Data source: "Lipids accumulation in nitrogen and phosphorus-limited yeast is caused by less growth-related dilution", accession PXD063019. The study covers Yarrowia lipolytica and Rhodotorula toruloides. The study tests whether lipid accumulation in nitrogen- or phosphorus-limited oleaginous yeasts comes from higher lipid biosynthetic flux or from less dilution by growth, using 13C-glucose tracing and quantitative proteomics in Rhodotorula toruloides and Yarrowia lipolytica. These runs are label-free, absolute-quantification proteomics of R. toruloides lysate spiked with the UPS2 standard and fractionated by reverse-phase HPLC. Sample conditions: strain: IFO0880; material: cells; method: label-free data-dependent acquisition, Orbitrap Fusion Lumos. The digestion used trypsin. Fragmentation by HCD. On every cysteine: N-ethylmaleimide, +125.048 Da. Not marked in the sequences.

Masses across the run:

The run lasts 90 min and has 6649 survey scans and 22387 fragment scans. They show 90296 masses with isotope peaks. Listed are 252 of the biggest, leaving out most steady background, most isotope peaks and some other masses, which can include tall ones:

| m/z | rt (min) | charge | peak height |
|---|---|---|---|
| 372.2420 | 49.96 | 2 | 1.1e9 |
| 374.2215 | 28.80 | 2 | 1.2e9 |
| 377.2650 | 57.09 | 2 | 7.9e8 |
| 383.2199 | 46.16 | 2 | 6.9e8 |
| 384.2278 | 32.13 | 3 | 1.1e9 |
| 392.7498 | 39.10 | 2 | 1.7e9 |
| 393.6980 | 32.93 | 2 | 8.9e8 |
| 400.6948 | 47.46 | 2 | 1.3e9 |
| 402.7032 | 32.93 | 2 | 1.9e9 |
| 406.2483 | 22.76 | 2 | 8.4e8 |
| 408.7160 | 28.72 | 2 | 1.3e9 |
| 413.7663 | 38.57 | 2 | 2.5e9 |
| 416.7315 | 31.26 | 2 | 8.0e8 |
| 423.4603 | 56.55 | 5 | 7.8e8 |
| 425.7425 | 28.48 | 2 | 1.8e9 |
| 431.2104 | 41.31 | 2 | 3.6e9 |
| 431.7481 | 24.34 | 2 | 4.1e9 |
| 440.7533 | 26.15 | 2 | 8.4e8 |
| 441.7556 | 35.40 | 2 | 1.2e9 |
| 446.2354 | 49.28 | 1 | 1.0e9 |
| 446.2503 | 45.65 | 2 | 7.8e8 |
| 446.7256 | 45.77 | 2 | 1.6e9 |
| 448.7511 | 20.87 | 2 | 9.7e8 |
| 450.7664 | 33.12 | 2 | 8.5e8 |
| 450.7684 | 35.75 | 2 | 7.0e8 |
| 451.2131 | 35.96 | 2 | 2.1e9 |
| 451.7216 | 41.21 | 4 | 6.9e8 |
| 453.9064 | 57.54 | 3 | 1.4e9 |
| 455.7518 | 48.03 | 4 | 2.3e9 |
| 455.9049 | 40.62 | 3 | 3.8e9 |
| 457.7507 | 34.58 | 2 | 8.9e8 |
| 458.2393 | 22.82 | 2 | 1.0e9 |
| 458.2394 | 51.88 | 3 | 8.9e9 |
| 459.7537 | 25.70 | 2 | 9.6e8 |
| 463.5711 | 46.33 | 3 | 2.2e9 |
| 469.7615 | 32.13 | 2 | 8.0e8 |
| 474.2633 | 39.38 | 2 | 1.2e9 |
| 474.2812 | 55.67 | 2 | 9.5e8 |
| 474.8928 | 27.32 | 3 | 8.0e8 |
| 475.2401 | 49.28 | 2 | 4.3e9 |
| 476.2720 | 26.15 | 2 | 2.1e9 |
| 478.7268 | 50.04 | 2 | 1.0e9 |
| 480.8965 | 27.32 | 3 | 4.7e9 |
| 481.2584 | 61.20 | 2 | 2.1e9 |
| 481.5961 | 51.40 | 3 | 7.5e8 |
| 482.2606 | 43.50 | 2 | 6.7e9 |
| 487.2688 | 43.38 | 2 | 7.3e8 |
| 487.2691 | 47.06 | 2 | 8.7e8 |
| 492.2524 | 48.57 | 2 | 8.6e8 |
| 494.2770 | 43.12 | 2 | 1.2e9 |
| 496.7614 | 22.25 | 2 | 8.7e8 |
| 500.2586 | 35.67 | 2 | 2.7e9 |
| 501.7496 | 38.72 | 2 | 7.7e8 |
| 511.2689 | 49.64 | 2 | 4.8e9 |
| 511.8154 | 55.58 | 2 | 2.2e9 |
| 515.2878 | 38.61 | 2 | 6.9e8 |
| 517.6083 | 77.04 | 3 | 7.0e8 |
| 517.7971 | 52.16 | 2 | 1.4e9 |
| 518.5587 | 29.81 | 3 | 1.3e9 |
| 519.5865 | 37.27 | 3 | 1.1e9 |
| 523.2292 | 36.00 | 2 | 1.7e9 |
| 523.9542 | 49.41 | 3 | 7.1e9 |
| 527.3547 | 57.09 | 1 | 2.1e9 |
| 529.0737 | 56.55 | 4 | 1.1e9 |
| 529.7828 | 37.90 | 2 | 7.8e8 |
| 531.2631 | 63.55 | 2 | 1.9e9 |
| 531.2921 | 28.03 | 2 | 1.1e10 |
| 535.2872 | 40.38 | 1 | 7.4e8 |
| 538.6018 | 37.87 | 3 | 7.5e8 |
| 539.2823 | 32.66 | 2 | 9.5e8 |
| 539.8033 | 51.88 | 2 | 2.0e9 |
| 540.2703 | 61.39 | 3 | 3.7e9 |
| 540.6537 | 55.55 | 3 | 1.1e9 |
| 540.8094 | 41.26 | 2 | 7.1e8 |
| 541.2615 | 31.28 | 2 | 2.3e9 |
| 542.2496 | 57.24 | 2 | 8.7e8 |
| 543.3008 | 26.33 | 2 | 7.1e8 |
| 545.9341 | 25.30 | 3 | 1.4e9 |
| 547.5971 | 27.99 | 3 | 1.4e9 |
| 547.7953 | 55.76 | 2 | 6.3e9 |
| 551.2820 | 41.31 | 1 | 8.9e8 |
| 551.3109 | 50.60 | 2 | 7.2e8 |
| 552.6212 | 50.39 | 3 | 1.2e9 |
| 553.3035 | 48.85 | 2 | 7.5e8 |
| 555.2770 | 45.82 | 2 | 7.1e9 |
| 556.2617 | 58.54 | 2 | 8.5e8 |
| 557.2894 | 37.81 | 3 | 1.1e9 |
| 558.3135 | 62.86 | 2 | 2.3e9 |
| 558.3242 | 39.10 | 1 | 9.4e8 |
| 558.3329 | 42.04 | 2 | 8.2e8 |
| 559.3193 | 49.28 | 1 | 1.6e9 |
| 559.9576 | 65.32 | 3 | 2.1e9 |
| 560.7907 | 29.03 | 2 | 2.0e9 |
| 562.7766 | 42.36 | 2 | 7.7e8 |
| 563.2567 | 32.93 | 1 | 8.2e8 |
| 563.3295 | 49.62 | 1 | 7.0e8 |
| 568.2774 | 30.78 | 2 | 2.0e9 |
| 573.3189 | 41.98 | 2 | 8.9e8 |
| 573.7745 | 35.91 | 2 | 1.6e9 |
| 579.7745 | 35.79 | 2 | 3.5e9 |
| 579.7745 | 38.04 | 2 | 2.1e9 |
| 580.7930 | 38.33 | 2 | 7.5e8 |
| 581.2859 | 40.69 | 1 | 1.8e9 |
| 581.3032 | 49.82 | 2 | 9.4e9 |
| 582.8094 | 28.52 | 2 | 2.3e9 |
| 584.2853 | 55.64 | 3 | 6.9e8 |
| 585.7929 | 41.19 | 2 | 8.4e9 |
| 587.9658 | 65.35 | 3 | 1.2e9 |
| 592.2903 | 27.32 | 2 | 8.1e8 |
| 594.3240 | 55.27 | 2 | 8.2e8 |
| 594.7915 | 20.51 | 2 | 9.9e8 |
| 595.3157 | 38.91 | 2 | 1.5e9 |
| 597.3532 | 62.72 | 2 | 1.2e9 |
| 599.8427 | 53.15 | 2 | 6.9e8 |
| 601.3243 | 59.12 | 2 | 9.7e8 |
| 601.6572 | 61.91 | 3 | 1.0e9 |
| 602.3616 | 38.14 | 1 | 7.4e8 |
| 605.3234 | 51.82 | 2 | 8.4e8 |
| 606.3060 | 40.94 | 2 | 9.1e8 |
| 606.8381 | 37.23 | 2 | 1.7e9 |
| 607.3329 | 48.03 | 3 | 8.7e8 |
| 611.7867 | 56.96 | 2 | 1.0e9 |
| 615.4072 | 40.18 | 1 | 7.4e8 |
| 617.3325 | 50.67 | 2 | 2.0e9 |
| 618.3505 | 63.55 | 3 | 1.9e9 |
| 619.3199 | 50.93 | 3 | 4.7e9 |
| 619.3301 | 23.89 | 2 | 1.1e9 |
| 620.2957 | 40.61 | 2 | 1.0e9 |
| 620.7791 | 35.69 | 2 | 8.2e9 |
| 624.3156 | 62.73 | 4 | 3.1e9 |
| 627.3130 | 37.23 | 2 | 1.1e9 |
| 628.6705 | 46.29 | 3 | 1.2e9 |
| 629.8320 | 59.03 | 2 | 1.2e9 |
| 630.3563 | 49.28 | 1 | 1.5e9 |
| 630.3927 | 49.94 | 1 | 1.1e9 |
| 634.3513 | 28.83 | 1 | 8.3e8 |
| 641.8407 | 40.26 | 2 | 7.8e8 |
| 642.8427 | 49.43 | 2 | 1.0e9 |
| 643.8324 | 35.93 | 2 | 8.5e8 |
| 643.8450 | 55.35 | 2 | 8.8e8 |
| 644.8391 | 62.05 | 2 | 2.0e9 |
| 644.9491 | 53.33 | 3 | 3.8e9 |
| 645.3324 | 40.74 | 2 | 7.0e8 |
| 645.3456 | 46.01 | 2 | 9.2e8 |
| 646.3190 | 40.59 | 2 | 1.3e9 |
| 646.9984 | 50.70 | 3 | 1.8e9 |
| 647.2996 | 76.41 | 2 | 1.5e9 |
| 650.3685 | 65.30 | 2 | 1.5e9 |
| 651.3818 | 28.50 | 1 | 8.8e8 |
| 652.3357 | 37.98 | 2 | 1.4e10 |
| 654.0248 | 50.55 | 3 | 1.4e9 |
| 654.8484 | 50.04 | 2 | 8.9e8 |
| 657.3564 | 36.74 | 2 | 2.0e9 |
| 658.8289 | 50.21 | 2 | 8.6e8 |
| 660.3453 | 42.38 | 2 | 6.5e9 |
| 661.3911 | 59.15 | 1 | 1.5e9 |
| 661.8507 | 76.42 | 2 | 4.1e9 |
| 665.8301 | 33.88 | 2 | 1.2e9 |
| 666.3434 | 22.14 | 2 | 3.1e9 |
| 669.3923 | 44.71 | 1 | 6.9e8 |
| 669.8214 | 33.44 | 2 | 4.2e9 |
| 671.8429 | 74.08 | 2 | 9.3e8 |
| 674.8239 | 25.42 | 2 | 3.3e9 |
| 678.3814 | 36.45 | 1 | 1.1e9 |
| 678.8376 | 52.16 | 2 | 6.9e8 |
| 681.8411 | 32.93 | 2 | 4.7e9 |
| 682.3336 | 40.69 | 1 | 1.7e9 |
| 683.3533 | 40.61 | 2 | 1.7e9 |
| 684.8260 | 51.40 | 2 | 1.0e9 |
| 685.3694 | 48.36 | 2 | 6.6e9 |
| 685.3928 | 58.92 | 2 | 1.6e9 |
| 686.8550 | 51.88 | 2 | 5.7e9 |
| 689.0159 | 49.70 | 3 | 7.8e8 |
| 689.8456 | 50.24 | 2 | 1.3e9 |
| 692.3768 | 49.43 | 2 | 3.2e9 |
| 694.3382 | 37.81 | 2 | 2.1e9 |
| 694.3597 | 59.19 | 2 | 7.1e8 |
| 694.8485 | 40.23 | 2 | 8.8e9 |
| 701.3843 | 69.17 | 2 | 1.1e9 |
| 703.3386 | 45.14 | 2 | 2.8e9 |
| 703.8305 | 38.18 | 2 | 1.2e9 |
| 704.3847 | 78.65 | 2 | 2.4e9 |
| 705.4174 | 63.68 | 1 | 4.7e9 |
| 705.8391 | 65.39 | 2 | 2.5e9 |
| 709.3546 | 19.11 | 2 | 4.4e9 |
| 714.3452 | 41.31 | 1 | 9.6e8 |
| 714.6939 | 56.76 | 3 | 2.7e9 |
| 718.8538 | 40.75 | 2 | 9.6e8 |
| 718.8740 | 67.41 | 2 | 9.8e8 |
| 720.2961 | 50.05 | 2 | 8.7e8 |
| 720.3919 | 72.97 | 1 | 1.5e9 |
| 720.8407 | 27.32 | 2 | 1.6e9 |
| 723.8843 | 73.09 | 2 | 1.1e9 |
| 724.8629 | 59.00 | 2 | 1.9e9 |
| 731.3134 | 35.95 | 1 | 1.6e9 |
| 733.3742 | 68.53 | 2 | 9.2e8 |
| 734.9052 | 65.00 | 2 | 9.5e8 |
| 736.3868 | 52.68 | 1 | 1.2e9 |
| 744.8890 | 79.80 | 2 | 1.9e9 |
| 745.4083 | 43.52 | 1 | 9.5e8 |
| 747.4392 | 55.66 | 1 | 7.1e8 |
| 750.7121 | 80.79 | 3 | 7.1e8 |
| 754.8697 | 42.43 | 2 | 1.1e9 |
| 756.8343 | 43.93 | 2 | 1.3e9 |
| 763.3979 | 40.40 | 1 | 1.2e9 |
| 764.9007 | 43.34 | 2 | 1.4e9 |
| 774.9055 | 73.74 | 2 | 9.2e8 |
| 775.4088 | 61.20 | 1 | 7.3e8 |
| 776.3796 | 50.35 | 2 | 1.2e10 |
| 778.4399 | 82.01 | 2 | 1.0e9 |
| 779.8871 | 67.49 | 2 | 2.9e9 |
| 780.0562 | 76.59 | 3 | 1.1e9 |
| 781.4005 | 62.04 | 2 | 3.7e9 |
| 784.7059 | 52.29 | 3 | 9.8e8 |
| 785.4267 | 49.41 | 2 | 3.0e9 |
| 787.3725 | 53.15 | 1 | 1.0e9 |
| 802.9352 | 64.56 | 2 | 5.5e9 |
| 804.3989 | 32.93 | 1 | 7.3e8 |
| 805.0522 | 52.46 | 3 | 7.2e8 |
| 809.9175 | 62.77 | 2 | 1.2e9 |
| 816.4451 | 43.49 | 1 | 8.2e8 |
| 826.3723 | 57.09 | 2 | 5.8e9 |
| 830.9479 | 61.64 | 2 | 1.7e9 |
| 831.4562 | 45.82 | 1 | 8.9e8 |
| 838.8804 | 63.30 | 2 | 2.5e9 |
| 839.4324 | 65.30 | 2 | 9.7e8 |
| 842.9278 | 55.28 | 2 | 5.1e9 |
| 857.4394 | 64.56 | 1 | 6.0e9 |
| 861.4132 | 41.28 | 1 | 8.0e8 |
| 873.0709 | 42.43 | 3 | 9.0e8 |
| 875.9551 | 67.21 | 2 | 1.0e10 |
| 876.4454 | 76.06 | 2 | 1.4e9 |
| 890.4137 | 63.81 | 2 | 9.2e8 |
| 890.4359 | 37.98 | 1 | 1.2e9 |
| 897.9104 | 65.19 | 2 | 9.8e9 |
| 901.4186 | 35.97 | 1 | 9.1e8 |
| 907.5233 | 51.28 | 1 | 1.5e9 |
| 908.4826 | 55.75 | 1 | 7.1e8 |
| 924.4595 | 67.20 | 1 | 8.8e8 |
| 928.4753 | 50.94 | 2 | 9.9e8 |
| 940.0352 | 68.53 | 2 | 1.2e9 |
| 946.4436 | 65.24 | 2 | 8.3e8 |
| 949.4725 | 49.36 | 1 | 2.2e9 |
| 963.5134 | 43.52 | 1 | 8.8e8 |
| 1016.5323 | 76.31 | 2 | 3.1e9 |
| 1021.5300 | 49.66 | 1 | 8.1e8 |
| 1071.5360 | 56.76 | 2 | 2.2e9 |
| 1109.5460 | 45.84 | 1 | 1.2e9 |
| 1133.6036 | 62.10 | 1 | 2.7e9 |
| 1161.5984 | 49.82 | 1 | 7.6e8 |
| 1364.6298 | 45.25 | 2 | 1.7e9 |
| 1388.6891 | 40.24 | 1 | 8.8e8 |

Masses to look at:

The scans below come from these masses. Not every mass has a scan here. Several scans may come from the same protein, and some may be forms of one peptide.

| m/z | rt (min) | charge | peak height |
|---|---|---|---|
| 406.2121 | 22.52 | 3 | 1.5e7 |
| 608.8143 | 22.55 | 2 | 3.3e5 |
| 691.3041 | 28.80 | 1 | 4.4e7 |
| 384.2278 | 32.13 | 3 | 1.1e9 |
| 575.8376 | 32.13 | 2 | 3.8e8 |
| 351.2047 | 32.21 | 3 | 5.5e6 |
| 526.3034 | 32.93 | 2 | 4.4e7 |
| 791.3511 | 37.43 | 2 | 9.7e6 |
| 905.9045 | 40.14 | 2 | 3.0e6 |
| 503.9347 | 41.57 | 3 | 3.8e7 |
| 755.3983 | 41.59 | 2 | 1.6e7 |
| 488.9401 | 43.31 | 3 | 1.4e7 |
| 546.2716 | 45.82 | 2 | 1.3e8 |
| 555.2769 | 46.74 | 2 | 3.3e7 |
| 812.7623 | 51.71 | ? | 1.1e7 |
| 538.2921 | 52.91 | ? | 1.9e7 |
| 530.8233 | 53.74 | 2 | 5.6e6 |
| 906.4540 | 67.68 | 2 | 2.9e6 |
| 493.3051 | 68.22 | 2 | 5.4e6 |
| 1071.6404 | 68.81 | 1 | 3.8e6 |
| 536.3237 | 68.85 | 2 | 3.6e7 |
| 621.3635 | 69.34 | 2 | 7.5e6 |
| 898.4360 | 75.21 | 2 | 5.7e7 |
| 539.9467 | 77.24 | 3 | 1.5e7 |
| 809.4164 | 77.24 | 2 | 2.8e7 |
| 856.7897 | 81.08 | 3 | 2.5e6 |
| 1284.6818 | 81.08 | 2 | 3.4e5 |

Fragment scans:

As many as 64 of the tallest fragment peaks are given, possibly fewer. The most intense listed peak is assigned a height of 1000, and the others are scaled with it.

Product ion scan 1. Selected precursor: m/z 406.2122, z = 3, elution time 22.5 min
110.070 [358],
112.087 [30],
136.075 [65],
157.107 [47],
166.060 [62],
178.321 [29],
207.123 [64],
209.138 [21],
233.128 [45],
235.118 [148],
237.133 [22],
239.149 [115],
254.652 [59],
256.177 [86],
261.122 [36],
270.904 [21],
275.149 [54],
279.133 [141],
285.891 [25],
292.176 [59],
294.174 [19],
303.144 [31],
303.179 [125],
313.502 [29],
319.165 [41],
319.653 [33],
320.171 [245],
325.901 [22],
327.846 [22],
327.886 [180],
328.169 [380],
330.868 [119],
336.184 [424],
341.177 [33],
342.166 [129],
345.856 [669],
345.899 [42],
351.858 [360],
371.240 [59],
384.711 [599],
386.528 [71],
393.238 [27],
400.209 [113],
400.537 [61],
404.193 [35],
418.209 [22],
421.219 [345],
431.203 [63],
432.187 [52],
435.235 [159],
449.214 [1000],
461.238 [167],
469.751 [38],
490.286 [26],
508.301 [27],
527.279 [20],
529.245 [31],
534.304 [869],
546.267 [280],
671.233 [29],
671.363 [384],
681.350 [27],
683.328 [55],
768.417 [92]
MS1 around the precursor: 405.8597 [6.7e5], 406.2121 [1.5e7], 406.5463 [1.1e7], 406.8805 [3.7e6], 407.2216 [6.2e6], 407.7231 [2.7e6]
Ion assignments: y2 279.133 | y3 435.235 | y4 534.304 | y5 671.363 | y5(2+) 336.184 | y6 768.417 | y6(2+) 384.711 | b2 320.171 | b3 449.214 | b4 546.267 | b5 683.328 | b5(2+) 342.166 | b7(2+) 469.751 | y2-H2O 261.122 | y3-NH3 418.209 | b2-NH3 303.144 | b3-H2O 431.203 | b3-NH3 432.187 | b4-NH3 529.245 | b7-NH3(2+) 461.238 | a2 292.176 | a3 421.219 | prec-H2O(3+) 400.209 | prec-NH3(3+) 400.537 | internal PH-CO 207.123 | internal HV-CO 209.138 | internal PH 235.118 | internal HV 237.133 | internal VR 256.177 | internal HVR 393.238 | internal PHVR 490.286 | imm H 110.070 | imm R-NH3 112.087 | imm Y 136.075
Rank 1: RYEPHVRPY, 99%

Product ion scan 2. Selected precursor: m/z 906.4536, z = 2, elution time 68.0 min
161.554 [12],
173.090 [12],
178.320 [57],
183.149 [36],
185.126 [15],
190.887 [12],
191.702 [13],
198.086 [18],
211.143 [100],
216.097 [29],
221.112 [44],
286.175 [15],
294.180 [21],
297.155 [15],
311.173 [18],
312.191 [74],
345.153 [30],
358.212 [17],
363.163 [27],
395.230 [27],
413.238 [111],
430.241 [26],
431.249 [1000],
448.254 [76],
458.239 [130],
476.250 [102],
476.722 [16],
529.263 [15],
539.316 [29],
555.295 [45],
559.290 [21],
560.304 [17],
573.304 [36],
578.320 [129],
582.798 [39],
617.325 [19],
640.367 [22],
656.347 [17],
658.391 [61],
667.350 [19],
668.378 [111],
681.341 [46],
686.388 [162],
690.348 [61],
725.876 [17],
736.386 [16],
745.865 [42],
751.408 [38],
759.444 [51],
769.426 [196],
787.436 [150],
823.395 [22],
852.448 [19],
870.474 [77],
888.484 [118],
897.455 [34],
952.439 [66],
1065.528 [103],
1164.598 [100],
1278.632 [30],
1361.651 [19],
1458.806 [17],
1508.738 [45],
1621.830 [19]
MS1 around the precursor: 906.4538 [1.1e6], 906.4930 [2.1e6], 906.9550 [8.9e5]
Ion assignments: b8 823.395 | b9 952.439 | b9(2+) 476.722 | b10 1065.528 | b11 1164.598 | b11(2+) 582.798 | b12 1278.632 | b13(2+) 690.348 | b14 1508.738 | b15 1621.830 | y2-H2O 173.090 | y3-H2O 286.175 | b13-H2O 1361.651 | b13-H2O(2+) 681.341 | b14-H2O(2+) 745.865 | prec-H2O(2+) 897.455
Rank 1: HLEGLSGEEIVNTELAT, 99%

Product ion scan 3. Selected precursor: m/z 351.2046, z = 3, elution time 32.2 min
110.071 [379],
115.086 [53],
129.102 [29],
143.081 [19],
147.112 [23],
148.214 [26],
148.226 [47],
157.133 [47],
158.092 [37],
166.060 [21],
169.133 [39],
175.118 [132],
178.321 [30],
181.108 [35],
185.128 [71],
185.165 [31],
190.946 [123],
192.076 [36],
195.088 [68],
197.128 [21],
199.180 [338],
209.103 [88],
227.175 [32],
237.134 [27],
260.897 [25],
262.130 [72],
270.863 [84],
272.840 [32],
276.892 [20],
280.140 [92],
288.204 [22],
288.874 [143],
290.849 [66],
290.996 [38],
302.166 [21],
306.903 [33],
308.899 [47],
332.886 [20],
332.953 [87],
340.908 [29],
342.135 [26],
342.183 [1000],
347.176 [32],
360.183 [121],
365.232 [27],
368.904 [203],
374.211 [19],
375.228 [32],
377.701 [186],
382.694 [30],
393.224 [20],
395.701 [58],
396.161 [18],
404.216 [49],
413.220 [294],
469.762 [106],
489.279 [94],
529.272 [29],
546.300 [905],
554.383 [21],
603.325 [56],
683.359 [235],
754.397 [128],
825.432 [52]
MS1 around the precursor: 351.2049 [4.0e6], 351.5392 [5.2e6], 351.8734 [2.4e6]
Ion assignments: y1 175.118 | y2 288.204 | y4 489.279 | y5 546.300 | y6 683.359 | y6(2+) 342.183 | y7 754.397 | y7(2+) 377.701 | y8 825.432 | y8(2+) 413.220 | y9(2+) 469.762 | b2 227.175 | y1-NH3 158.092 | y5-NH3 529.272 | y8-H2O(2+) 404.216 | a2 199.180 | internal AA-CO 115.086 | internal AA 143.081 | internal IA-CO 157.133 | internal AH-CO 181.108 | internal IA 185.128 | internal HG 195.088 | internal AH 209.103 | internal AAH 280.140 | internal IAAH 393.224 | internal HGNS 396.161 | imm H 110.071
Rank 1: LIAAHGNSLR, 99%

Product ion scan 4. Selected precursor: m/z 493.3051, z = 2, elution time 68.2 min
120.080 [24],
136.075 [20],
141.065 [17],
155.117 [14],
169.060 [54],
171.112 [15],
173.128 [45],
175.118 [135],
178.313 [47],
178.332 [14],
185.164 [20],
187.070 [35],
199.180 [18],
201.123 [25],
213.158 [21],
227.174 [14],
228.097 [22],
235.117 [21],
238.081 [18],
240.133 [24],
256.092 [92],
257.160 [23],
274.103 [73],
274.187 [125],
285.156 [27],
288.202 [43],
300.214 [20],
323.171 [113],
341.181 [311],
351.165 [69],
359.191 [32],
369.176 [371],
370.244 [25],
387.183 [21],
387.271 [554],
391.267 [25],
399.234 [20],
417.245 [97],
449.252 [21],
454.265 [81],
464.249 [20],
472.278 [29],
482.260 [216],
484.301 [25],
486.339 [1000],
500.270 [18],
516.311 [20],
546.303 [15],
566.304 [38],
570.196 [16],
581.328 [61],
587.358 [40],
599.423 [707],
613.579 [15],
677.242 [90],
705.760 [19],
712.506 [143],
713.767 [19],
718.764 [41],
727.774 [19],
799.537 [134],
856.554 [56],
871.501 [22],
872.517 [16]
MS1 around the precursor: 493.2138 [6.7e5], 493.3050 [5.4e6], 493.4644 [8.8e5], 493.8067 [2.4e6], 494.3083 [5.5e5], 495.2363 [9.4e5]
Ion assignments: y1 175.118 | y2 274.187 | y3 387.271 | y4 486.339 | y5 599.423 | y5(2+) 300.214 | y6 712.506 | y7 799.537 | y8 856.554 | b2 187.070 | b3 274.103 | b4 387.183 | b5 500.270 | y2-NH3 257.160 | y3-NH3 370.244 | y7-H2O(2+) 391.267 | b2-H2O 169.060 | b3-H2O 256.092 | b4-H2O 369.176 | b5-H2O 482.260 | b6-H2O 581.328 | a4 359.191 | a5 472.278 | prec-H2O(2+) 484.301 | internal SL-CO 173.128 | internal LV-CO 185.164 | internal LL-CO 199.180 | internal SL 201.123 | internal LV 213.158 | internal LL 227.174
Rank 1: EGSLLVLVR, 99%

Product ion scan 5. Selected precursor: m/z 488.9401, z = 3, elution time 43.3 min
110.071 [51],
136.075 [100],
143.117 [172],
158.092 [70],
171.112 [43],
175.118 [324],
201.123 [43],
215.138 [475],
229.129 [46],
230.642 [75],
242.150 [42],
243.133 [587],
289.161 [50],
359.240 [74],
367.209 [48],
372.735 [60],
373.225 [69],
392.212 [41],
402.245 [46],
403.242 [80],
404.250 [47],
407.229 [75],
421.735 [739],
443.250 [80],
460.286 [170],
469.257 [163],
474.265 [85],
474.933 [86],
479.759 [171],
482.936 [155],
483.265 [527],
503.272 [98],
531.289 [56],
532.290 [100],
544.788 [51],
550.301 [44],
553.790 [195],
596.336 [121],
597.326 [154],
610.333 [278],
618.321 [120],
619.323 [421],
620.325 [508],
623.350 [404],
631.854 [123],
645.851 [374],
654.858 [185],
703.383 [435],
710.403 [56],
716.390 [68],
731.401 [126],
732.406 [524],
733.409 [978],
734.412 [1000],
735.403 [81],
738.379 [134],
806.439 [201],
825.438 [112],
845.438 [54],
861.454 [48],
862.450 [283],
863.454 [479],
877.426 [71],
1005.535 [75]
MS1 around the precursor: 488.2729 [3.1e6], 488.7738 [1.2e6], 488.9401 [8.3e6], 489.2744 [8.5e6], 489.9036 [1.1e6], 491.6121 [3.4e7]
Ion assignments: y1 175.118 | y3 359.240 | y5 623.350 | y6 738.379 | y11(2+) 654.858 | b3(2+) 230.642 | b7(2+) 421.735 | b8 1005.535 | b8(2+) 503.272 | b9(2+) 553.790 | b10(2+) 610.333 | b11(2+) 645.851 | y1-NH3 158.092 | y2-NH3 229.129 | b3-NH3 443.250 | b5-H2O 596.336 | b5-NH3 597.326 | b6-NH3 710.403 | b7-NH3 825.438 | b9-H2O(2+) 544.788 | prec-H2O(3+) 482.936 | prec-NH3(3+) 483.265 | imm Y 136.075
Rank 1: RFRPGLDYTLAR, 99%

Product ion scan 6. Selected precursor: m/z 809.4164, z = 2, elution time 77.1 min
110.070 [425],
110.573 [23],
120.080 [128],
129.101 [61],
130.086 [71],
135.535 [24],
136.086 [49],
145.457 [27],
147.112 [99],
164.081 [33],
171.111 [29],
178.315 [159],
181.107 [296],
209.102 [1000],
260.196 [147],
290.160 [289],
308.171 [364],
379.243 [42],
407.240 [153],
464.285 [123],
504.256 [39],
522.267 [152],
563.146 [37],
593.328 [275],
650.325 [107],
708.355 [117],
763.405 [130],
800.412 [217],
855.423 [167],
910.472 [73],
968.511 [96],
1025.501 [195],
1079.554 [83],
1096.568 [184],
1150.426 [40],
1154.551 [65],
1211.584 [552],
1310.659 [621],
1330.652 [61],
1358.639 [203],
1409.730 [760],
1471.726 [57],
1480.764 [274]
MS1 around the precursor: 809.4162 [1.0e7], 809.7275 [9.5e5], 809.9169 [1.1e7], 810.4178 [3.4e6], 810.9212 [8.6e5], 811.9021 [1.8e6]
Ion assignments: y1 147.112 | y2 260.196 | y4 464.285 | y5 593.328 | y6 708.355 | y7 855.423 | y8 968.511 | y9 1096.568 | y11 1310.659 | y12 1409.730 | y13 1480.764 | b2 209.102 | b3 308.171 | b4 407.240 | b5 522.267 | b6 650.325 | b7 763.405 | b8 910.472 | b9 1025.501 | b10 1154.551 | b12 1358.639 | b13 1471.726 | y1-H2O 129.101 | y1-NH3 130.086 | b3-H2O 290.160 | b5-H2O 504.256 | a2 181.107 | a4 379.243 | prec-H2O(2+) 800.412 | internal AV 171.111 | imm H 110.070 | imm F 120.080
Rank 1: HAVVDQLFDEGFLK, 99%

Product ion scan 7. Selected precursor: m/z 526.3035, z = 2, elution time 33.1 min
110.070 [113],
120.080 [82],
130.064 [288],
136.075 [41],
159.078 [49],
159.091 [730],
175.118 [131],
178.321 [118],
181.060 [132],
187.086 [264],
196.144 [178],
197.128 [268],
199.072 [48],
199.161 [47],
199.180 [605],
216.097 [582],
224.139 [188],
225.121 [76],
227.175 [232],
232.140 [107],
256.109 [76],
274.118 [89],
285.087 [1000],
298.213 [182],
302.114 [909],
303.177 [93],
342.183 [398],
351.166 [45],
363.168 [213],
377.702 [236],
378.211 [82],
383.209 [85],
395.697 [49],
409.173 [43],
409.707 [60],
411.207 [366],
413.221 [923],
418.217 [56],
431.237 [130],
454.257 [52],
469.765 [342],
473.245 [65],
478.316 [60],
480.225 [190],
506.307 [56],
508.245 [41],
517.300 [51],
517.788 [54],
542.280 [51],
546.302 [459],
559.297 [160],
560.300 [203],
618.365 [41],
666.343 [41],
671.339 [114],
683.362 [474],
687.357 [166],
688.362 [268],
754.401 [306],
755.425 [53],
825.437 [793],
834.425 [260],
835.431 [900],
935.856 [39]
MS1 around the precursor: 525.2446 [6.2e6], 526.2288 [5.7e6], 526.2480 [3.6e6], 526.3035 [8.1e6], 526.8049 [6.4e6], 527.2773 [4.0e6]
The same neutral mass as scan 3, in a different charge state. Shared peaks include scan 3's y5, y6, y6(2+), y7, y7(2+), y8, y8(2+) and y9(2+).
Ion assignments: y1 175.118 | y5 546.302 | y6 683.362 | y6(2+) 342.183 | y7 754.401 | y7(2+) 377.702 | y8 825.437 | y8(2+) 413.221 | y9(2+) 469.765 | b2 227.175 | b3 298.213 | b5 506.307 | y6-NH3 666.343 | a2 199.180 | a5 478.316 | prec-H2O(2+) 517.300 | prec-NH3(2+) 517.788 | imm H 110.070
Rank 1: LIAAHGNSLR, 99%

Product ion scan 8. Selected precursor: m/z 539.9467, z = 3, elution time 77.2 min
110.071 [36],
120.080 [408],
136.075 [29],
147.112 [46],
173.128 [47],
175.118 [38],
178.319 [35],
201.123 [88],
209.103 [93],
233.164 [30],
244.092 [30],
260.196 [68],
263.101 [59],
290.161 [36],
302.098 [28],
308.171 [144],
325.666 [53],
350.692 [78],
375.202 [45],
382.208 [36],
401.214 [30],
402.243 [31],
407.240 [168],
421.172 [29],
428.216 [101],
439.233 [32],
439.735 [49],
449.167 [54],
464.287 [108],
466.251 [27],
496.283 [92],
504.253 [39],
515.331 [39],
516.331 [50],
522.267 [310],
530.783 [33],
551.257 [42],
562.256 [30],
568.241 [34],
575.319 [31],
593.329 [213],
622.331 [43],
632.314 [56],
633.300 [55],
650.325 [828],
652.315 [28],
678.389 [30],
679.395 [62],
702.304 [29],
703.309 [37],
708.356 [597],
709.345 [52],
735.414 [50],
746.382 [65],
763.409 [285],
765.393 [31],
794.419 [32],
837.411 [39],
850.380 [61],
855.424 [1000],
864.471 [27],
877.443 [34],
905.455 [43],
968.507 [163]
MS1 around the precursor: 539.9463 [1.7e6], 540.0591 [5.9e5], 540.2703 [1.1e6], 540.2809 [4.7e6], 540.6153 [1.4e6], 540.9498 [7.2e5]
The same neutral mass as scan 6, at another charge and at about the same time. Shared peaks include that scan's b7, y1, y2, y4, y5, y6, y7 and y8.
Ion assignments: y1 147.112 | y2 260.196 | y4 464.287 | y5 593.329 | y6 708.356 | y7 855.424 | y7(2+) 428.216 | y8 968.507 | b2 209.103 | b3 308.171 | b4 407.240 | b5 522.267 | b6 650.325 | b6(2+) 325.666 | b7 763.409 | b7(2+) 382.208 | y5-H2O 575.319 | y7-H2O 837.411 | b3-H2O 290.161 | b5-H2O 504.253 | b6-H2O 632.314 | b6-NH3 633.300 | b7-NH3 746.382 | a6 622.331 | a7 735.414 | internal DQ 244.092 | internal FD 263.101 | internal DEG 302.098 | internal FDEG 449.167 | imm H 110.071 | imm F 120.080
Rank 1: HAVVDQLFDEGFLK, 99%

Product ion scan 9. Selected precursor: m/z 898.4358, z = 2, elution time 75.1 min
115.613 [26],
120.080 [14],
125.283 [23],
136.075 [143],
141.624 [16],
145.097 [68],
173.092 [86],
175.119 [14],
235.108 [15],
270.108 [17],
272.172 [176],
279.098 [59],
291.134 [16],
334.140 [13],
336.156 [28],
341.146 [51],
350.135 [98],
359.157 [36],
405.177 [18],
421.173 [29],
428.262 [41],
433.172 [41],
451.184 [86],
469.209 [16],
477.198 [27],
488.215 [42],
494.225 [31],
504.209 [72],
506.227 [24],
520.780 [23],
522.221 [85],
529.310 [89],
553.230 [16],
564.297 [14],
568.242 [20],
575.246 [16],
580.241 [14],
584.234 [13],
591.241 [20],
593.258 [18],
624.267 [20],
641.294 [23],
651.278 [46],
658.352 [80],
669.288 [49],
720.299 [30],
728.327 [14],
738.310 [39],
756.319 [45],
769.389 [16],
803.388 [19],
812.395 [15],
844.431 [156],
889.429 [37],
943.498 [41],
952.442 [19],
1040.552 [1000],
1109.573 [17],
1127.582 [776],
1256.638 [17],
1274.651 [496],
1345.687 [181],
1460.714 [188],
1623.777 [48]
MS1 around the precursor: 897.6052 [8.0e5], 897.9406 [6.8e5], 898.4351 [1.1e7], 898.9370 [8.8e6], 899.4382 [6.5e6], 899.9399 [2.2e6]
Ion assignments: y1 175.119 | y2 272.172 | y4 428.262 | y5 529.310 | y6 658.352 | y7 844.431 | y8 943.498 | y9 1040.552 | y9(2+) 520.780 | y10 1127.582 | y10(2+) 564.297 | y11 1274.651 | y12 1345.687 | y13 1460.714 | y14 1623.777 | y14(2+) 812.395 | b2 173.092 | b3 336.156 | b4 451.184 | b5 522.221 | b6 669.288 | b7 756.319 | b9 952.442 | y10-H2O 1109.573 | y11-H2O 1256.638 | y14-H2O(2+) 803.388 | b4-H2O 433.172 | b5-H2O 504.209 | b6-H2O 651.278 | b7-H2O 738.310 | a2 145.097 | a5 494.225 | a6 641.294 | a7 728.327 | prec-H2O(2+) 889.429 | internal AY 235.108 | internal YD 279.098 | internal DAF 334.140 | internal AYD 350.135 | internal AYDA 421.173 | imm F 120.080 | imm Y 136.075
Rank 1: TAYDAFSPVWETGVPR, 99%

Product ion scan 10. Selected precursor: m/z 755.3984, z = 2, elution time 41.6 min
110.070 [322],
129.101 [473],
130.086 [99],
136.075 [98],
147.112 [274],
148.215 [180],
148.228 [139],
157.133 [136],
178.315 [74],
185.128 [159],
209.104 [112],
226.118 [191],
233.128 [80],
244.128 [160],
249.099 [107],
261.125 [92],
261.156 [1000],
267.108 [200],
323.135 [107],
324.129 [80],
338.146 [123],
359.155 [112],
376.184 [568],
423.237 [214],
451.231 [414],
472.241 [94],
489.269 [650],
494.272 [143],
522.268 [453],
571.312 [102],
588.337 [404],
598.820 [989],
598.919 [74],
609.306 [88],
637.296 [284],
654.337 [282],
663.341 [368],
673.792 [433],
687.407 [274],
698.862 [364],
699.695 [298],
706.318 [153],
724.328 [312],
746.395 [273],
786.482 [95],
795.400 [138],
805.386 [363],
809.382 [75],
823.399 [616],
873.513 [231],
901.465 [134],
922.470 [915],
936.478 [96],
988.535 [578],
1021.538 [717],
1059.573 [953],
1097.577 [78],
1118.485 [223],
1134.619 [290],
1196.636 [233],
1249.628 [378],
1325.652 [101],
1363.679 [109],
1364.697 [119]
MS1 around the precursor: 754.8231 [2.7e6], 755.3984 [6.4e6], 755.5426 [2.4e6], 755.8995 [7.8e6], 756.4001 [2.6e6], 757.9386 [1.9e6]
Ion assignments: y1 147.112 | y2 261.156 | y3 376.184 | y4 489.269 | y5 588.337 | y6 687.407 | y7 786.482 | y8 873.513 | y9 988.535 | y10 1059.573 | y11 1196.636 | y11(2+) 598.820 | y12(2+) 663.341 | y13(2+) 698.862 | b2 185.128 | b4 451.231 | b5 522.268 | b6 637.296 | b7 724.328 | b8 823.399 | b9 922.470 | b10 1021.538 | b11 1134.619 | b13 1363.679 | y1-H2O 129.101 | y1-NH3 130.086 | y2-NH3 244.128 | y3-NH3 359.155 | y4-NH3 472.241 | y5-NH3 571.312 | y12-H2O(2+) 654.337 | b7-H2O 706.318 | b8-H2O 805.386 | a2 157.133 | a4 423.237 | a5 494.272 | a6 609.306 | a8 795.400 | prec-H2O(2+) 746.395 | internal HA 209.104 | internal EH-H2O 249.099 | internal EH 267.108 | internal HAD 324.129 | internal AEH 338.146 | imm H 110.070
Rank 1: LAEHADSVVVLDNK, 99%

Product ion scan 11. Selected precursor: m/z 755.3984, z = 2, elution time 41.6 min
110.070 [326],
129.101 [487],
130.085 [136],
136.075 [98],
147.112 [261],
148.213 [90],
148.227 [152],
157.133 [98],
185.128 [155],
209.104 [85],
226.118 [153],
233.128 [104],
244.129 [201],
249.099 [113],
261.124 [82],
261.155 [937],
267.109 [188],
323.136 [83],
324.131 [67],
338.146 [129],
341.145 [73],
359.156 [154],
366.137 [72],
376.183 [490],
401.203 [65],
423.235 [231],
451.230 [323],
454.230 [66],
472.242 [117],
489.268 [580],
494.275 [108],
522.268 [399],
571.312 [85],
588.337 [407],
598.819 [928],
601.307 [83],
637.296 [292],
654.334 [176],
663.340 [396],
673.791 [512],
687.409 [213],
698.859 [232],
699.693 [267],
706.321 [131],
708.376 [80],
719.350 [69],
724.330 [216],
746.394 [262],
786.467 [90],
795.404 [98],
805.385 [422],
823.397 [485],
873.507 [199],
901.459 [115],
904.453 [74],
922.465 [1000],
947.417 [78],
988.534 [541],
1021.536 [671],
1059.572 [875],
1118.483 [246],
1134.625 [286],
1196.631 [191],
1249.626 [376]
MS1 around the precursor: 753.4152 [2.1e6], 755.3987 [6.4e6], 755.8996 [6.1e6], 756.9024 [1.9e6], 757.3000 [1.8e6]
Same precursor as scan 10 and at about the same time. The peaks in common include scan 10's y7, y8, y9, y10, y11, y11(2+), y12(2+) and y13(2+).
Ion assignments: y1 147.112 | y2 261.155 | y3 376.183 | y4 489.268 | y5 588.337 | y6 687.409 | y7 786.467 | y8 873.507 | y9 988.534 | y10 1059.572 | y11 1196.631 | y11(2+) 598.819 | y12(2+) 663.340 | y13(2+) 698.859 | b2 185.128 | b4 451.230 | b5 522.268 | b6 637.296 | b7 724.330 | b8 823.397 | b9 922.465 | b10 1021.536 | b11 1134.625 | y1-H2O 129.101 | y1-NH3 130.085 | y2-NH3 244.129 | y3-NH3 359.156 | y4-NH3 472.242 | y5-NH3 571.312 | y12-H2O(2+) 654.334 | b7-H2O 706.321 | b8-H2O 805.385 | b9-H2O 904.453 | a2 157.133 | a4 423.235 | a5 494.275 | a8 795.404 | prec-H2O(2+) 746.394 | internal HA 209.104 | internal EH-H2O 249.099 | internal EH 267.109 | internal HAD 324.131 | internal AEH 338.146 | internal DSVV 401.203 | imm H 110.070
Rank 1: LAEHADSVVVLDNK, 99%

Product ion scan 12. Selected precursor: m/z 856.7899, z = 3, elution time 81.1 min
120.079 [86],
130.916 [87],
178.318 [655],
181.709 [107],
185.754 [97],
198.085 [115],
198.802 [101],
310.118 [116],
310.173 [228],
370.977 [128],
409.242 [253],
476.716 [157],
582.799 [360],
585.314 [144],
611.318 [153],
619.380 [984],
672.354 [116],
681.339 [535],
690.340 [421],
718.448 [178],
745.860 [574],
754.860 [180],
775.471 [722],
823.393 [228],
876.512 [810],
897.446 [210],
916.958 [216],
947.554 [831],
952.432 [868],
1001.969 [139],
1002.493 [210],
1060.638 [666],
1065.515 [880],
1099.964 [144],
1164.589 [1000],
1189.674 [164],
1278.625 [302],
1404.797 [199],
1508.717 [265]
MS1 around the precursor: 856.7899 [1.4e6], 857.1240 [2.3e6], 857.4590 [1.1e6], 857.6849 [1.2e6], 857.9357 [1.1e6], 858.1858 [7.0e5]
Compared with scan 2, the neutral mass is about 756.46 Da heavier. Shared peaks include scan 2's b9, b9(2+), b10, b11, b11(2+), b12, b13(2+) and b14.
Ion assignments: y2 310.173 | y3 409.242 | y5 619.380 | y6 718.448 | y7 775.471 | y8 876.512 | y9 947.554 | y10 1060.638 | y11 1189.674 | b8 823.393 | b9 952.432 | b9(2+) 476.716 | b10 1065.515 | b11 1164.589 | b11(2+) 582.799 | b12 1278.625 | b13(2+) 690.340 | b14 1508.717 | b14(2+) 754.860 | b17(2+) 897.446 | b13-H2O(2+) 681.339 | b14-H2O(2+) 745.860 | b18-H2O(2+) 916.958
Rank 1: HLEGLSGEEIVNTELATGVPIVYK, 99%

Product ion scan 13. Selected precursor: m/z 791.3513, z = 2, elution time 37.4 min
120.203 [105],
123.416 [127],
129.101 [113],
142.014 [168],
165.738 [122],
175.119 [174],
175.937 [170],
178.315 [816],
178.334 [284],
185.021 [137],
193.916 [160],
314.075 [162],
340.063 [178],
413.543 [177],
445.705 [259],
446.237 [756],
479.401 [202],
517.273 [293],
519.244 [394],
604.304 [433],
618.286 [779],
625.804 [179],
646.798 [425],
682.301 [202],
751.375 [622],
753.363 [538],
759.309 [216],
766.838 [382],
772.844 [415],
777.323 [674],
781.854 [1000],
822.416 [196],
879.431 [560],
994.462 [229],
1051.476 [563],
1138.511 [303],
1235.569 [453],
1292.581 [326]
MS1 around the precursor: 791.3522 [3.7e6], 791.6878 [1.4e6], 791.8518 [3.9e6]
Ion assignments: y1 175.119 | y4 446.237 | y5 517.273 | y6 604.304 | y7 751.375 | y8 822.416 | y9 879.431 | y10 994.462 | y11 1051.476 | y12 1138.511 | y13 1235.569 | y13(2+) 618.286 | y14 1292.581 | y14(2+) 646.798
Rank 1: MSAGPSGDGAFSAPSSR, 99%

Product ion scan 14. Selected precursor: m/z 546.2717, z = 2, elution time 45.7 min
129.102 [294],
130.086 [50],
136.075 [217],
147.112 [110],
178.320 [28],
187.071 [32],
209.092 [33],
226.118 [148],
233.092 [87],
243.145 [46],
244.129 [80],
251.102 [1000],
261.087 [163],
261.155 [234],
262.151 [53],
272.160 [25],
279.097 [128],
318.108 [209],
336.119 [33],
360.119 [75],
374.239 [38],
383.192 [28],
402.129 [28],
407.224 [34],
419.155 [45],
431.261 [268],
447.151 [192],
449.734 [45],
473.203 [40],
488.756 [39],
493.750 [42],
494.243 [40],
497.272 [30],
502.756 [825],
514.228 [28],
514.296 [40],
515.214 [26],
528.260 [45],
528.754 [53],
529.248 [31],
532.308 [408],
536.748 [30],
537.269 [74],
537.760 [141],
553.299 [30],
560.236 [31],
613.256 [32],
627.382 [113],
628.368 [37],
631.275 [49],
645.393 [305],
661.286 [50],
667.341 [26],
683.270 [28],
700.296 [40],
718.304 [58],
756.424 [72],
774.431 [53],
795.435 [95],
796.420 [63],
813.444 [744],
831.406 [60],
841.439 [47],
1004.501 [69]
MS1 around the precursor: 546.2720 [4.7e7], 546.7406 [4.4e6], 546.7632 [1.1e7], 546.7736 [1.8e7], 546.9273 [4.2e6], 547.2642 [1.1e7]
Ion assignments: y1 147.112 | y2 261.155 | y3 374.239 | y4 431.261 | y5 532.308 | y6 645.393 | y7 756.424 | y8 813.444 | y8(2+) 407.224 | y9(2+) 488.756 | b2 279.097 | b3 336.119 | b4 447.151 | b5 560.236 | b6 661.286 | b7 718.304 | y1-H2O 129.102 | y1-NH3 130.086 | y2-H2O 243.145 | y2-NH3 244.129 | y5-H2O 514.296 | y6-H2O 627.382 | y6-NH3 628.368 | y8-H2O 795.435 | y8-NH3 796.420 | b2-H2O 261.087 | b3-H2O 318.108 | b7-H2O 700.296 | a2 251.102 | a4 419.155 | prec-H2O(2+) 537.269 | prec-NH3(2+) 537.760 | internal LTG 272.160 | internal GE(-18.01)LT 383.192 | imm Y 136.075
Rank 1: DYGE(-18.01)LTGLNK, 85%

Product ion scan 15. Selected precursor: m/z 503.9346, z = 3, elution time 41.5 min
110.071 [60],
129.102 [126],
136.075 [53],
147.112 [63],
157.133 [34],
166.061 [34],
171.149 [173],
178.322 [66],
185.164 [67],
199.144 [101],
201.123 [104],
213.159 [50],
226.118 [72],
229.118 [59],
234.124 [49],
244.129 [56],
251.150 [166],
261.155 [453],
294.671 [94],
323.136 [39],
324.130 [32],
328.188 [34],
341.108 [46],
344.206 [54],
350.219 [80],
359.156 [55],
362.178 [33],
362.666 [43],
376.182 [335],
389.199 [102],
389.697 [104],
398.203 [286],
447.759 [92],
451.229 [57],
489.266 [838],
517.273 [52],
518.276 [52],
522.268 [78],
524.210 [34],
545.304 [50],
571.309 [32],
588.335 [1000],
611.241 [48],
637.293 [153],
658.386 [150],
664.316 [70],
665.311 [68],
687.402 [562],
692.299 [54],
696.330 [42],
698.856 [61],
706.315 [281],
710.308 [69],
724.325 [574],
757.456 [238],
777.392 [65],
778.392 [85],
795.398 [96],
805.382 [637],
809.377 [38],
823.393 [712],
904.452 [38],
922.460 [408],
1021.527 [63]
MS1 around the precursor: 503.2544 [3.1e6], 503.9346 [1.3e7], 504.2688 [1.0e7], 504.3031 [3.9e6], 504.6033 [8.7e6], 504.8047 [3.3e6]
The same neutral mass as scan 10, at another charge and at about the same time. Recurring here: scan 10's b10, y1, y2, y3, y4, y5, y6 and y13(2+).
Ion assignments: y1 147.112 | y2 261.155 | y3 376.182 | y4 489.266 | y5 588.335 | y5(2+) 294.671 | y6 687.402 | y6(2+) 344.206 | y13(2+) 698.856 | b4 451.229 | b4(2+) 226.118 | b5 522.268 | b6 637.293 | b7 724.325 | b7(2+) 362.666 | b8 823.393 | b9 922.460 | b10 1021.527 | y1-H2O 129.102 | y2-NH3 244.129 | y3-NH3 359.156 | y5-NH3 571.309 | b7-H2O 706.315 | b8-H2O 805.382 | b9-H2O 904.452 | a2 157.133 | a7 696.330 | a8 795.398 | internal VV-CO 171.149 | internal VL-CO 185.164 | internal VV 199.144 | internal LD-CO 201.123 | internal VL 213.159 | internal LD 229.118 | internal HAD 324.130 | internal VLD 328.188 | imm H 110.071
Rank 1: LAEHADSVVVLDNK, 99%
Probable co-eluting peptide: LHVLLAEGR [z=2] - b2 251.150 | b3 350.219 | y5 545.304 | y6 658.386 | y7 757.456

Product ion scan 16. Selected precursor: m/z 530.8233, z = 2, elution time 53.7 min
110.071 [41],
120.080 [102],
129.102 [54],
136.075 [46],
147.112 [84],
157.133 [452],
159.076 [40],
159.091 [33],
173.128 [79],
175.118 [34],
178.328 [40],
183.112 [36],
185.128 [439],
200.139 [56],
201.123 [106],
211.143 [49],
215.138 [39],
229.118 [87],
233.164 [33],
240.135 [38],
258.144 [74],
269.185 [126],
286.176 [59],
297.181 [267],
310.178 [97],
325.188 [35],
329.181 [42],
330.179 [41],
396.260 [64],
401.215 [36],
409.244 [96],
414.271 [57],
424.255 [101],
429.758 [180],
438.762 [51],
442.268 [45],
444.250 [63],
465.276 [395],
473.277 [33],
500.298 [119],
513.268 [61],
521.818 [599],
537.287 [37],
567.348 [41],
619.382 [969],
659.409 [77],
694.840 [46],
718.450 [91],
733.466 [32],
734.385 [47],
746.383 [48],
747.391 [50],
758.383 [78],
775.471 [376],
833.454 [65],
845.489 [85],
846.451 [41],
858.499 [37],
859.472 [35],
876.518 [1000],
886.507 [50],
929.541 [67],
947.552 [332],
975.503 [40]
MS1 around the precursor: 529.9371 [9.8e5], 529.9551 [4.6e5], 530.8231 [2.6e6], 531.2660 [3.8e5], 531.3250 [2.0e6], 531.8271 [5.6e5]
Relative to scan 12, this peptide measures about 1507.72 Da lighter. The peaks in common include that scan's y2, y3, y5, y6, y7, y8 and y9.
Ion assignments: y1 147.112 | y2 310.178 | y3 409.244 | y5 619.382 | y6 718.450 | y7 775.471 | y8 876.518 | y8(2+) 438.762 | y9 947.552 | b2 185.128 | b3 286.176 | b5 442.268 | y1-H2O 129.102 | y8-H2O 858.499 | y8-H2O(2+) 429.758 | y9-H2O 929.541 | y9-H2O(2+) 465.276 | b4-H2O 325.188 | b5-H2O 424.255 | b8-H2O 733.466 | a2 157.133 | a5 414.271 | prec-H2O(2+) 521.818 | internal TG 159.076 | internal PI 211.143 | internal TGV-H2O 240.135 | internal TGV 258.144 | internal ATGV 329.181 | internal PIVY 473.277 | imm Y 136.075
Rank 1: LATGVPIVYK, 99%

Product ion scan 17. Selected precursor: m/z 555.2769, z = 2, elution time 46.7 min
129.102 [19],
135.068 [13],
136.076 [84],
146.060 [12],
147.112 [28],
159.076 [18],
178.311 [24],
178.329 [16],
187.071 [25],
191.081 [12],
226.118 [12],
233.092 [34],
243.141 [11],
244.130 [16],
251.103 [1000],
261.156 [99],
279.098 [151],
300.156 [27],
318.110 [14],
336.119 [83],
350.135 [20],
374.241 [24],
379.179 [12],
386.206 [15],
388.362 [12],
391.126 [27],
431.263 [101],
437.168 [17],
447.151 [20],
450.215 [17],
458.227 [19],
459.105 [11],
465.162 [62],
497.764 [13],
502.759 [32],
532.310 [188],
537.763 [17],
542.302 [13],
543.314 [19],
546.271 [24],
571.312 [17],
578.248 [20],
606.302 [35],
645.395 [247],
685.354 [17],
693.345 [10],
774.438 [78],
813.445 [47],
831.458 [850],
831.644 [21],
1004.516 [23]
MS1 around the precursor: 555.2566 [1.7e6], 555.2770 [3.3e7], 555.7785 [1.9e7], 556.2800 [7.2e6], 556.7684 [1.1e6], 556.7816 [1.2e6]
Relative to scan 14, the neutral mass is about 18.01 Da heavier. The peaks in common include that scan's b2, b3, y1, y2, y3, y4, y5 and y6. Moved by the same mass, divided by the ion's charge: scan 14's b4 to 465.162, b5 to 578.248, y7 to 774.438, y8 to 831.458, y9(2+) to 497.764.
Ion assignments: y1 147.112 | y2 261.156 | y3 374.241 | y4 431.263 | y5 532.310 | y6 645.395 | y7 774.438 | y8 831.458 | y9(2+) 497.764 | b2 279.098 | b3 336.119 | b4 465.162 | b5 578.248 | y1-H2O 129.102 | y2-NH3 244.130 | y8-H2O 813.445 | b3-H2O 318.110 | b4-H2O 447.151 | a2 251.103 | a4 437.168 | prec-H2O(2+) 546.271 | internal TG 159.076 | internal GE 187.071 | internal GEL 300.156 | internal YGE 350.135 | internal TGLN 386.206 | imm Y 136.076
Rank 1: DYGELTGLNK, 99%

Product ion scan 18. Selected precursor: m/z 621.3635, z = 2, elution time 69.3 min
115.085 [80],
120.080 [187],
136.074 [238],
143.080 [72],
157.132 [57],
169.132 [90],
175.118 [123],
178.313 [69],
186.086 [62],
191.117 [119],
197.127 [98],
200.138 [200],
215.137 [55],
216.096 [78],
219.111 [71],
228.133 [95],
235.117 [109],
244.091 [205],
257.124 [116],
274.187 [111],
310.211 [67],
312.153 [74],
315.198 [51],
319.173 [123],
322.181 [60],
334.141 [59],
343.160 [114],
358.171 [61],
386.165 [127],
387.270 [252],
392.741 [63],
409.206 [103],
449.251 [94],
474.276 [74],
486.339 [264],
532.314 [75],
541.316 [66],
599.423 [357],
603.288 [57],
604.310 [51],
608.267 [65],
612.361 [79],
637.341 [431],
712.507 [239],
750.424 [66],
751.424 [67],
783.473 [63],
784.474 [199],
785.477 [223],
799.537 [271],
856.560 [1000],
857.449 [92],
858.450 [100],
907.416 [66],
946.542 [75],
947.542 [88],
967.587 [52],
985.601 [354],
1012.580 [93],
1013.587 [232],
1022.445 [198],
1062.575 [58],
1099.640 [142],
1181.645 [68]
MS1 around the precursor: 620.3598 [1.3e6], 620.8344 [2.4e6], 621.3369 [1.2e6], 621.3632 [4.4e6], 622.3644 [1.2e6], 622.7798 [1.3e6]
Against scan 4, this peptide measures about 256.12 Da heavier. Shared peaks include that scan's y1, y2, y3, y4, y5, y6, y7 and y8.
Ion assignments: y1 175.118 | y2 274.187 | y3 387.270 | y4 486.339 | y5 599.423 | y6 712.507 | y7 799.537 | y8 856.560 | y9 985.601 | y10 1099.640 | b2 143.080 | b3 257.124 | b4 386.165 | y9-H2O 967.587 | y10-H2O(2+) 541.316 | a2 115.085 | a4 358.171 | prec-H2O(2+) 612.361 | internal AN 186.086 | internal NE-CO 216.096 | internal NE 244.091
Rank 1: AANEGSLLVLVR, 99%

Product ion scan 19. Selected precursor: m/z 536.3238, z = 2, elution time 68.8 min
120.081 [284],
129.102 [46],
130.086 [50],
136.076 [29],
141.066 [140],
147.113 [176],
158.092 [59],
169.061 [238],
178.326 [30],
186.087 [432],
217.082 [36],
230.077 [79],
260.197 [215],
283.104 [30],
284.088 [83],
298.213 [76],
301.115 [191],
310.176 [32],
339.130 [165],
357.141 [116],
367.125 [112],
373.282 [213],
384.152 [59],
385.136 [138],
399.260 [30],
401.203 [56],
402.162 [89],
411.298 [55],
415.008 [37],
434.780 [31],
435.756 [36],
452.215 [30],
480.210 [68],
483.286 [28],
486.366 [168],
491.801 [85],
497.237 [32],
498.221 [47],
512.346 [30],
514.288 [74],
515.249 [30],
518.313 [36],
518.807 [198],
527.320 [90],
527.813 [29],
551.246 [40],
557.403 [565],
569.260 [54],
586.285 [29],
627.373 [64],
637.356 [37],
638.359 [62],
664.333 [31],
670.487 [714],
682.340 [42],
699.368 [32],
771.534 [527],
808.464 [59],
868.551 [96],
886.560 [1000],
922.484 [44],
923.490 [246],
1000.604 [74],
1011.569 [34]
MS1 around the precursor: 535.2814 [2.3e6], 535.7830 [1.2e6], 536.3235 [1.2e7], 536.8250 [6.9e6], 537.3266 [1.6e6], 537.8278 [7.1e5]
Ion assignments: y1 147.113 | y2 260.197 | y3 373.282 | y4 486.366 | y5 557.403 | y6 670.487 | y7 771.534 | y8 886.560 | y9 1000.604 | b2 186.087 | b3 301.115 | b4 402.162 | b5 515.249 | b6 586.285 | b7 699.368 | y1-H2O 129.102 | y1-NH3 130.086 | y8-H2O 868.551 | y8-H2O(2+) 434.780 | y9-H2O(2+) 491.801 | b2-NH3 169.061 | b3-H2O 283.104 | b3-NH3 284.088 | b4-H2O 384.152 | b4-NH3 385.136 | b5-H2O 497.237 | b5-NH3 498.221 | b6-NH3 569.260 | b7-NH3 682.340 | a2 158.092 | prec-H2O(2+) 527.320 | prec-NH3(2+) 527.813 | internal DT 217.082 | internal ND 230.077 | internal LAI 298.213 | internal TLAI 399.260 | internal DTLA 401.203 | internal LAII 411.298
Rank 1: ANDTLAIILK, 99%

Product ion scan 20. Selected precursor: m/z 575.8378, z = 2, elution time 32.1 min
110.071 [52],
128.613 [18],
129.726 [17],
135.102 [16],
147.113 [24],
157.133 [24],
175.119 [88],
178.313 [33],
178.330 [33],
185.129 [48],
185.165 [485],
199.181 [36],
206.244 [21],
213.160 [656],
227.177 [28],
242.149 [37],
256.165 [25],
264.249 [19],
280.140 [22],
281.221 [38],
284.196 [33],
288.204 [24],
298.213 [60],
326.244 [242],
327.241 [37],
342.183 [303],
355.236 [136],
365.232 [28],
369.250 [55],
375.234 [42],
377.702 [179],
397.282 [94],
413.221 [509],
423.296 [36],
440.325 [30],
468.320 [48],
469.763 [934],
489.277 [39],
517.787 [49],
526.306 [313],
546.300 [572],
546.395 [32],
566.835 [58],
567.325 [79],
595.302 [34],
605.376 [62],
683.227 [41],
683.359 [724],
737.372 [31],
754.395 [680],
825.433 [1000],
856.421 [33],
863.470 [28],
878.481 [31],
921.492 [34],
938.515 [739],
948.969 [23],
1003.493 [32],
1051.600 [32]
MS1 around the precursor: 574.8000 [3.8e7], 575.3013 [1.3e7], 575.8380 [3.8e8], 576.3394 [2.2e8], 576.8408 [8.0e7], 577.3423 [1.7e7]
Against scan 7, the neutral mass is about 99.07 Da heavier. Shared peaks include that scan's y5, y6, y6(2+), y7, y7(2+), y8, y8(2+) and y9(2+). Shifted by that mass: that scan's b2 to 326.244 (b3 here), b3 to 397.282 (b4 here), b5 to 605.376 (b6 here).
Ion assignments: y1 175.119 | y2 288.204 | y3 375.234 | y4 489.277 | y5 546.300 | y6 683.359 | y6(2+) 342.183 | y7 754.395 | y7(2+) 377.702 | y8 825.433 | y8(2+) 413.221 | y9 938.515 | y9(2+) 469.763 | y10 1051.600 | y10(2+) 526.306 | b2 213.160 | b3 326.244 | b4 397.282 | b5 468.320 | b6 605.376 | b9 863.470 | y7-NH3 737.372 | y9-NH3 921.492 | y10-NH3(2+) 517.787 | a2 185.165 | a5 440.325 | prec-H2O(2+) 566.835 | prec-NH3(2+) 567.325 | internal IA-CO 157.133 | internal IA 185.129 | internal LI-CO 199.181 | internal LI 227.177 | internal IAA 256.165 | internal AAH 280.140 | internal LIA 298.213 | internal LIAA 369.250 | imm H 110.071
Rank 1: VLIAAHGNSLR, 99%

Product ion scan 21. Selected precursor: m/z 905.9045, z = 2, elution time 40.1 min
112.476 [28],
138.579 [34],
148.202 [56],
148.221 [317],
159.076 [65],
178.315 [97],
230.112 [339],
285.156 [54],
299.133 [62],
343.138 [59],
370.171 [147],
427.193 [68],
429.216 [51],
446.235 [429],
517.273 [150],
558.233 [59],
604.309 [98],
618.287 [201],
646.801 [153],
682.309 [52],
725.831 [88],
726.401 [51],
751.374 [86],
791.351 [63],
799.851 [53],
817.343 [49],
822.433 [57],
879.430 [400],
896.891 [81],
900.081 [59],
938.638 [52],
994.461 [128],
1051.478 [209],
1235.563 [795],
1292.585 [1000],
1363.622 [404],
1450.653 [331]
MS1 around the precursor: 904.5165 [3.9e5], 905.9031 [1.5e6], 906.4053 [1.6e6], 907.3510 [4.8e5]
Relative to scan 13, this peptide measures about 229.11 Da heavier. Recurring here: that scan's y7, y9, y10, y11, y13, y13(2+), y14 and y14(2+).
Ion assignments: y4 446.235 | y5 517.273 | y6 604.309 | y7 751.374 | y9 879.430 | y10 994.461 | y11 1051.478 | y13 1235.563 | y13(2+) 618.287 | y14 1292.585 | y14(2+) 646.801 | y15 1363.622 | y15(2+) 682.309 | y16 1450.653 | y16(2+) 725.831 | y17(2+) 791.351 | b2 159.076 | b3 230.112 | b10 817.343 | b7-H2O 558.233 | prec-H2O(2+) 896.891 | internal GPSG 299.133
Rank 1: SAAMSAGPSGDGAFSAPSSR, 99%

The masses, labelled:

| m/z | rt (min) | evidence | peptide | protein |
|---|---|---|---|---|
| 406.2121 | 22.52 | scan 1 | RYEPHVRPY | Transcription factor hoxa13 (A0A2T0AHZ7) |
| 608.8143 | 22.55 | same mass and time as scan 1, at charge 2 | RYEPHVRPY | Transcription factor hoxa13 (A0A2T0AHZ7) |
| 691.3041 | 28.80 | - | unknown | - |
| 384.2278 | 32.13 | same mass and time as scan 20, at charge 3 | VLIAAHGNSLR | Phosphoglycerate mutase (A0A0K3CRQ8) |
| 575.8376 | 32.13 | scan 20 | VLIAAHGNSLR | Phosphoglycerate mutase (A0A0K3CRQ8) |
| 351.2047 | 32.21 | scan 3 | LIAAHGNSLR | Phosphoglycerate mutase (A0A0K3CRQ8) |
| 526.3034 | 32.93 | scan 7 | LIAAHGNSLR | Phosphoglycerate mutase (A0A0K3CRQ8) |
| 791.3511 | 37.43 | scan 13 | MSAGPSGDGAFSAPSSR | BY PROTMAP: gi|472582131|gb|EMS19833.1| COPII-coated vesicle protein SurF4/Erv29 [Rhodosporidium toruloides NP11] gi|647394276|emb|CDR35504.1| RHTO0S01e00826g1_1 [Rhodosporidium toruloides] (A0A0K3CKY0) |
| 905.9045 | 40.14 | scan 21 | SAAMSAGPSGDGAFSAPSSR | BY PROTMAP: gi|472582131|gb|EMS19833.1| COPII-coated vesicle protein SurF4/Erv29 [Rhodosporidium toruloides NP11] gi|647394276|emb|CDR35504.1| RHTO0S01e00826g1_1 [Rhodosporidium toruloides] (A0A0K3CKY0) |
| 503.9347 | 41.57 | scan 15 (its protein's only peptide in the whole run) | LAEHADSVVVLDNK | Tubulin gamma chain (A0A0K3CD16) (rests on one peptide) |
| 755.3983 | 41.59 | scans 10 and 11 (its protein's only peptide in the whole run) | LAEHADSVVVLDNK | Tubulin gamma chain (A0A0K3CD16) (rests on one peptide) |
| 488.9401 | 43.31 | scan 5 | RFRPGLDYTLAR | uS12 prolyl 3,4-dihydroxylase (A0A0K3CA50) |
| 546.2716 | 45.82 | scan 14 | DYGE(-18.01)LTGLNK | Phosphoglycerate mutase (A0A0K3CRQ8) |
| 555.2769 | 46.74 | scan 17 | DYGELTGLNK | Phosphoglycerate mutase (A0A0K3CRQ8) |
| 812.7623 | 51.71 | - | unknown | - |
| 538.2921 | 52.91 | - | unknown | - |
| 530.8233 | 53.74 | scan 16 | LATGVPIVYK | Phosphoglycerate mutase (A0A0K3CRQ8) |
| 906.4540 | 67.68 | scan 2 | HLEGLSGEEIVNTELAT | Phosphoglycerate mutase (A0A0K3CRQ8) |
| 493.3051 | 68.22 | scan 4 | EGSLLVLVR | Phosphoglycerate mutase (A0A0K3CRQ8) |
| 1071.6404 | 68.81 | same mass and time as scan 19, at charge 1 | ANDTLAIILK | Phosphoglycerate mutase (A0A0K3CRQ8) |
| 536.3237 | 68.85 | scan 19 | ANDTLAIILK | Phosphoglycerate mutase (A0A0K3CRQ8) |
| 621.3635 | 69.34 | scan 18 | AANEGSLLVLVR | Phosphoglycerate mutase (A0A0K3CRQ8) |
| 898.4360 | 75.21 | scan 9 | TAYDAFSPVWETGVPR | Transcription factor hoxa13 (A0A2T0AHZ7) |
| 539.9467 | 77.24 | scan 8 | HAVVDQLFDEGFLK | uS12 prolyl 3,4-dihydroxylase (A0A0K3CA50) |
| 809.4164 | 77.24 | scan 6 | HAVVDQLFDEGFLK | uS12 prolyl 3,4-dihydroxylase (A0A0K3CA50) |
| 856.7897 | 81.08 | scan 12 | HLEGLSGEEIVNTELATGVPIVYK | Phosphoglycerate mutase (A0A0K3CRQ8) |
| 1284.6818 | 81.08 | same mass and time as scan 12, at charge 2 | HLEGLSGEEIVNTELATGVPIVYK | Phosphoglycerate mutase (A0A0K3CRQ8) |

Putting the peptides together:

- Scans 1 and 9: 2 peptides of Transcription factor hoxa13 (AAT19DRAFT_8668, A0A2T0AHZ7). These scans cover residues 146-154 and 272-287 of its 1104 residues.
- Scans 2, 3, 4, 7, 12, 14, 16, 17, 18, 19 and 20: 9 peptides of Phosphoglycerate mutase (FGENESH: predicted gene_11.198, A0A0K3CRQ8). These scans cover residues 2-13, 67-76, 95-104, 158-168 and 173-196 of its 214 residues.
- Scans 5, 6 and 8: 2 peptides of uS12 prolyl 3,4-dihydroxylase (FGENESH: predicted gene_3.55, A0A0K3CA50). These scans cover residues 795-808 and 1201-1212 of its 1333 residues.
- Scans 13 and 21: 2 peptides of BY PROTMAP: gi|472582131|gb|EMS19833.1| COPII-coated vesicle protein SurF4/Erv29 [Rhodosporidium toruloides NP11] gi|647394276|emb|CDR35504.1| RHTO0S01e00826g1_1 [Rhodosporidium toruloides] (FGENESH: predicted gene_10.316, A0A0K3CKY0). These scans cover residues 6-25 of its 375 residues.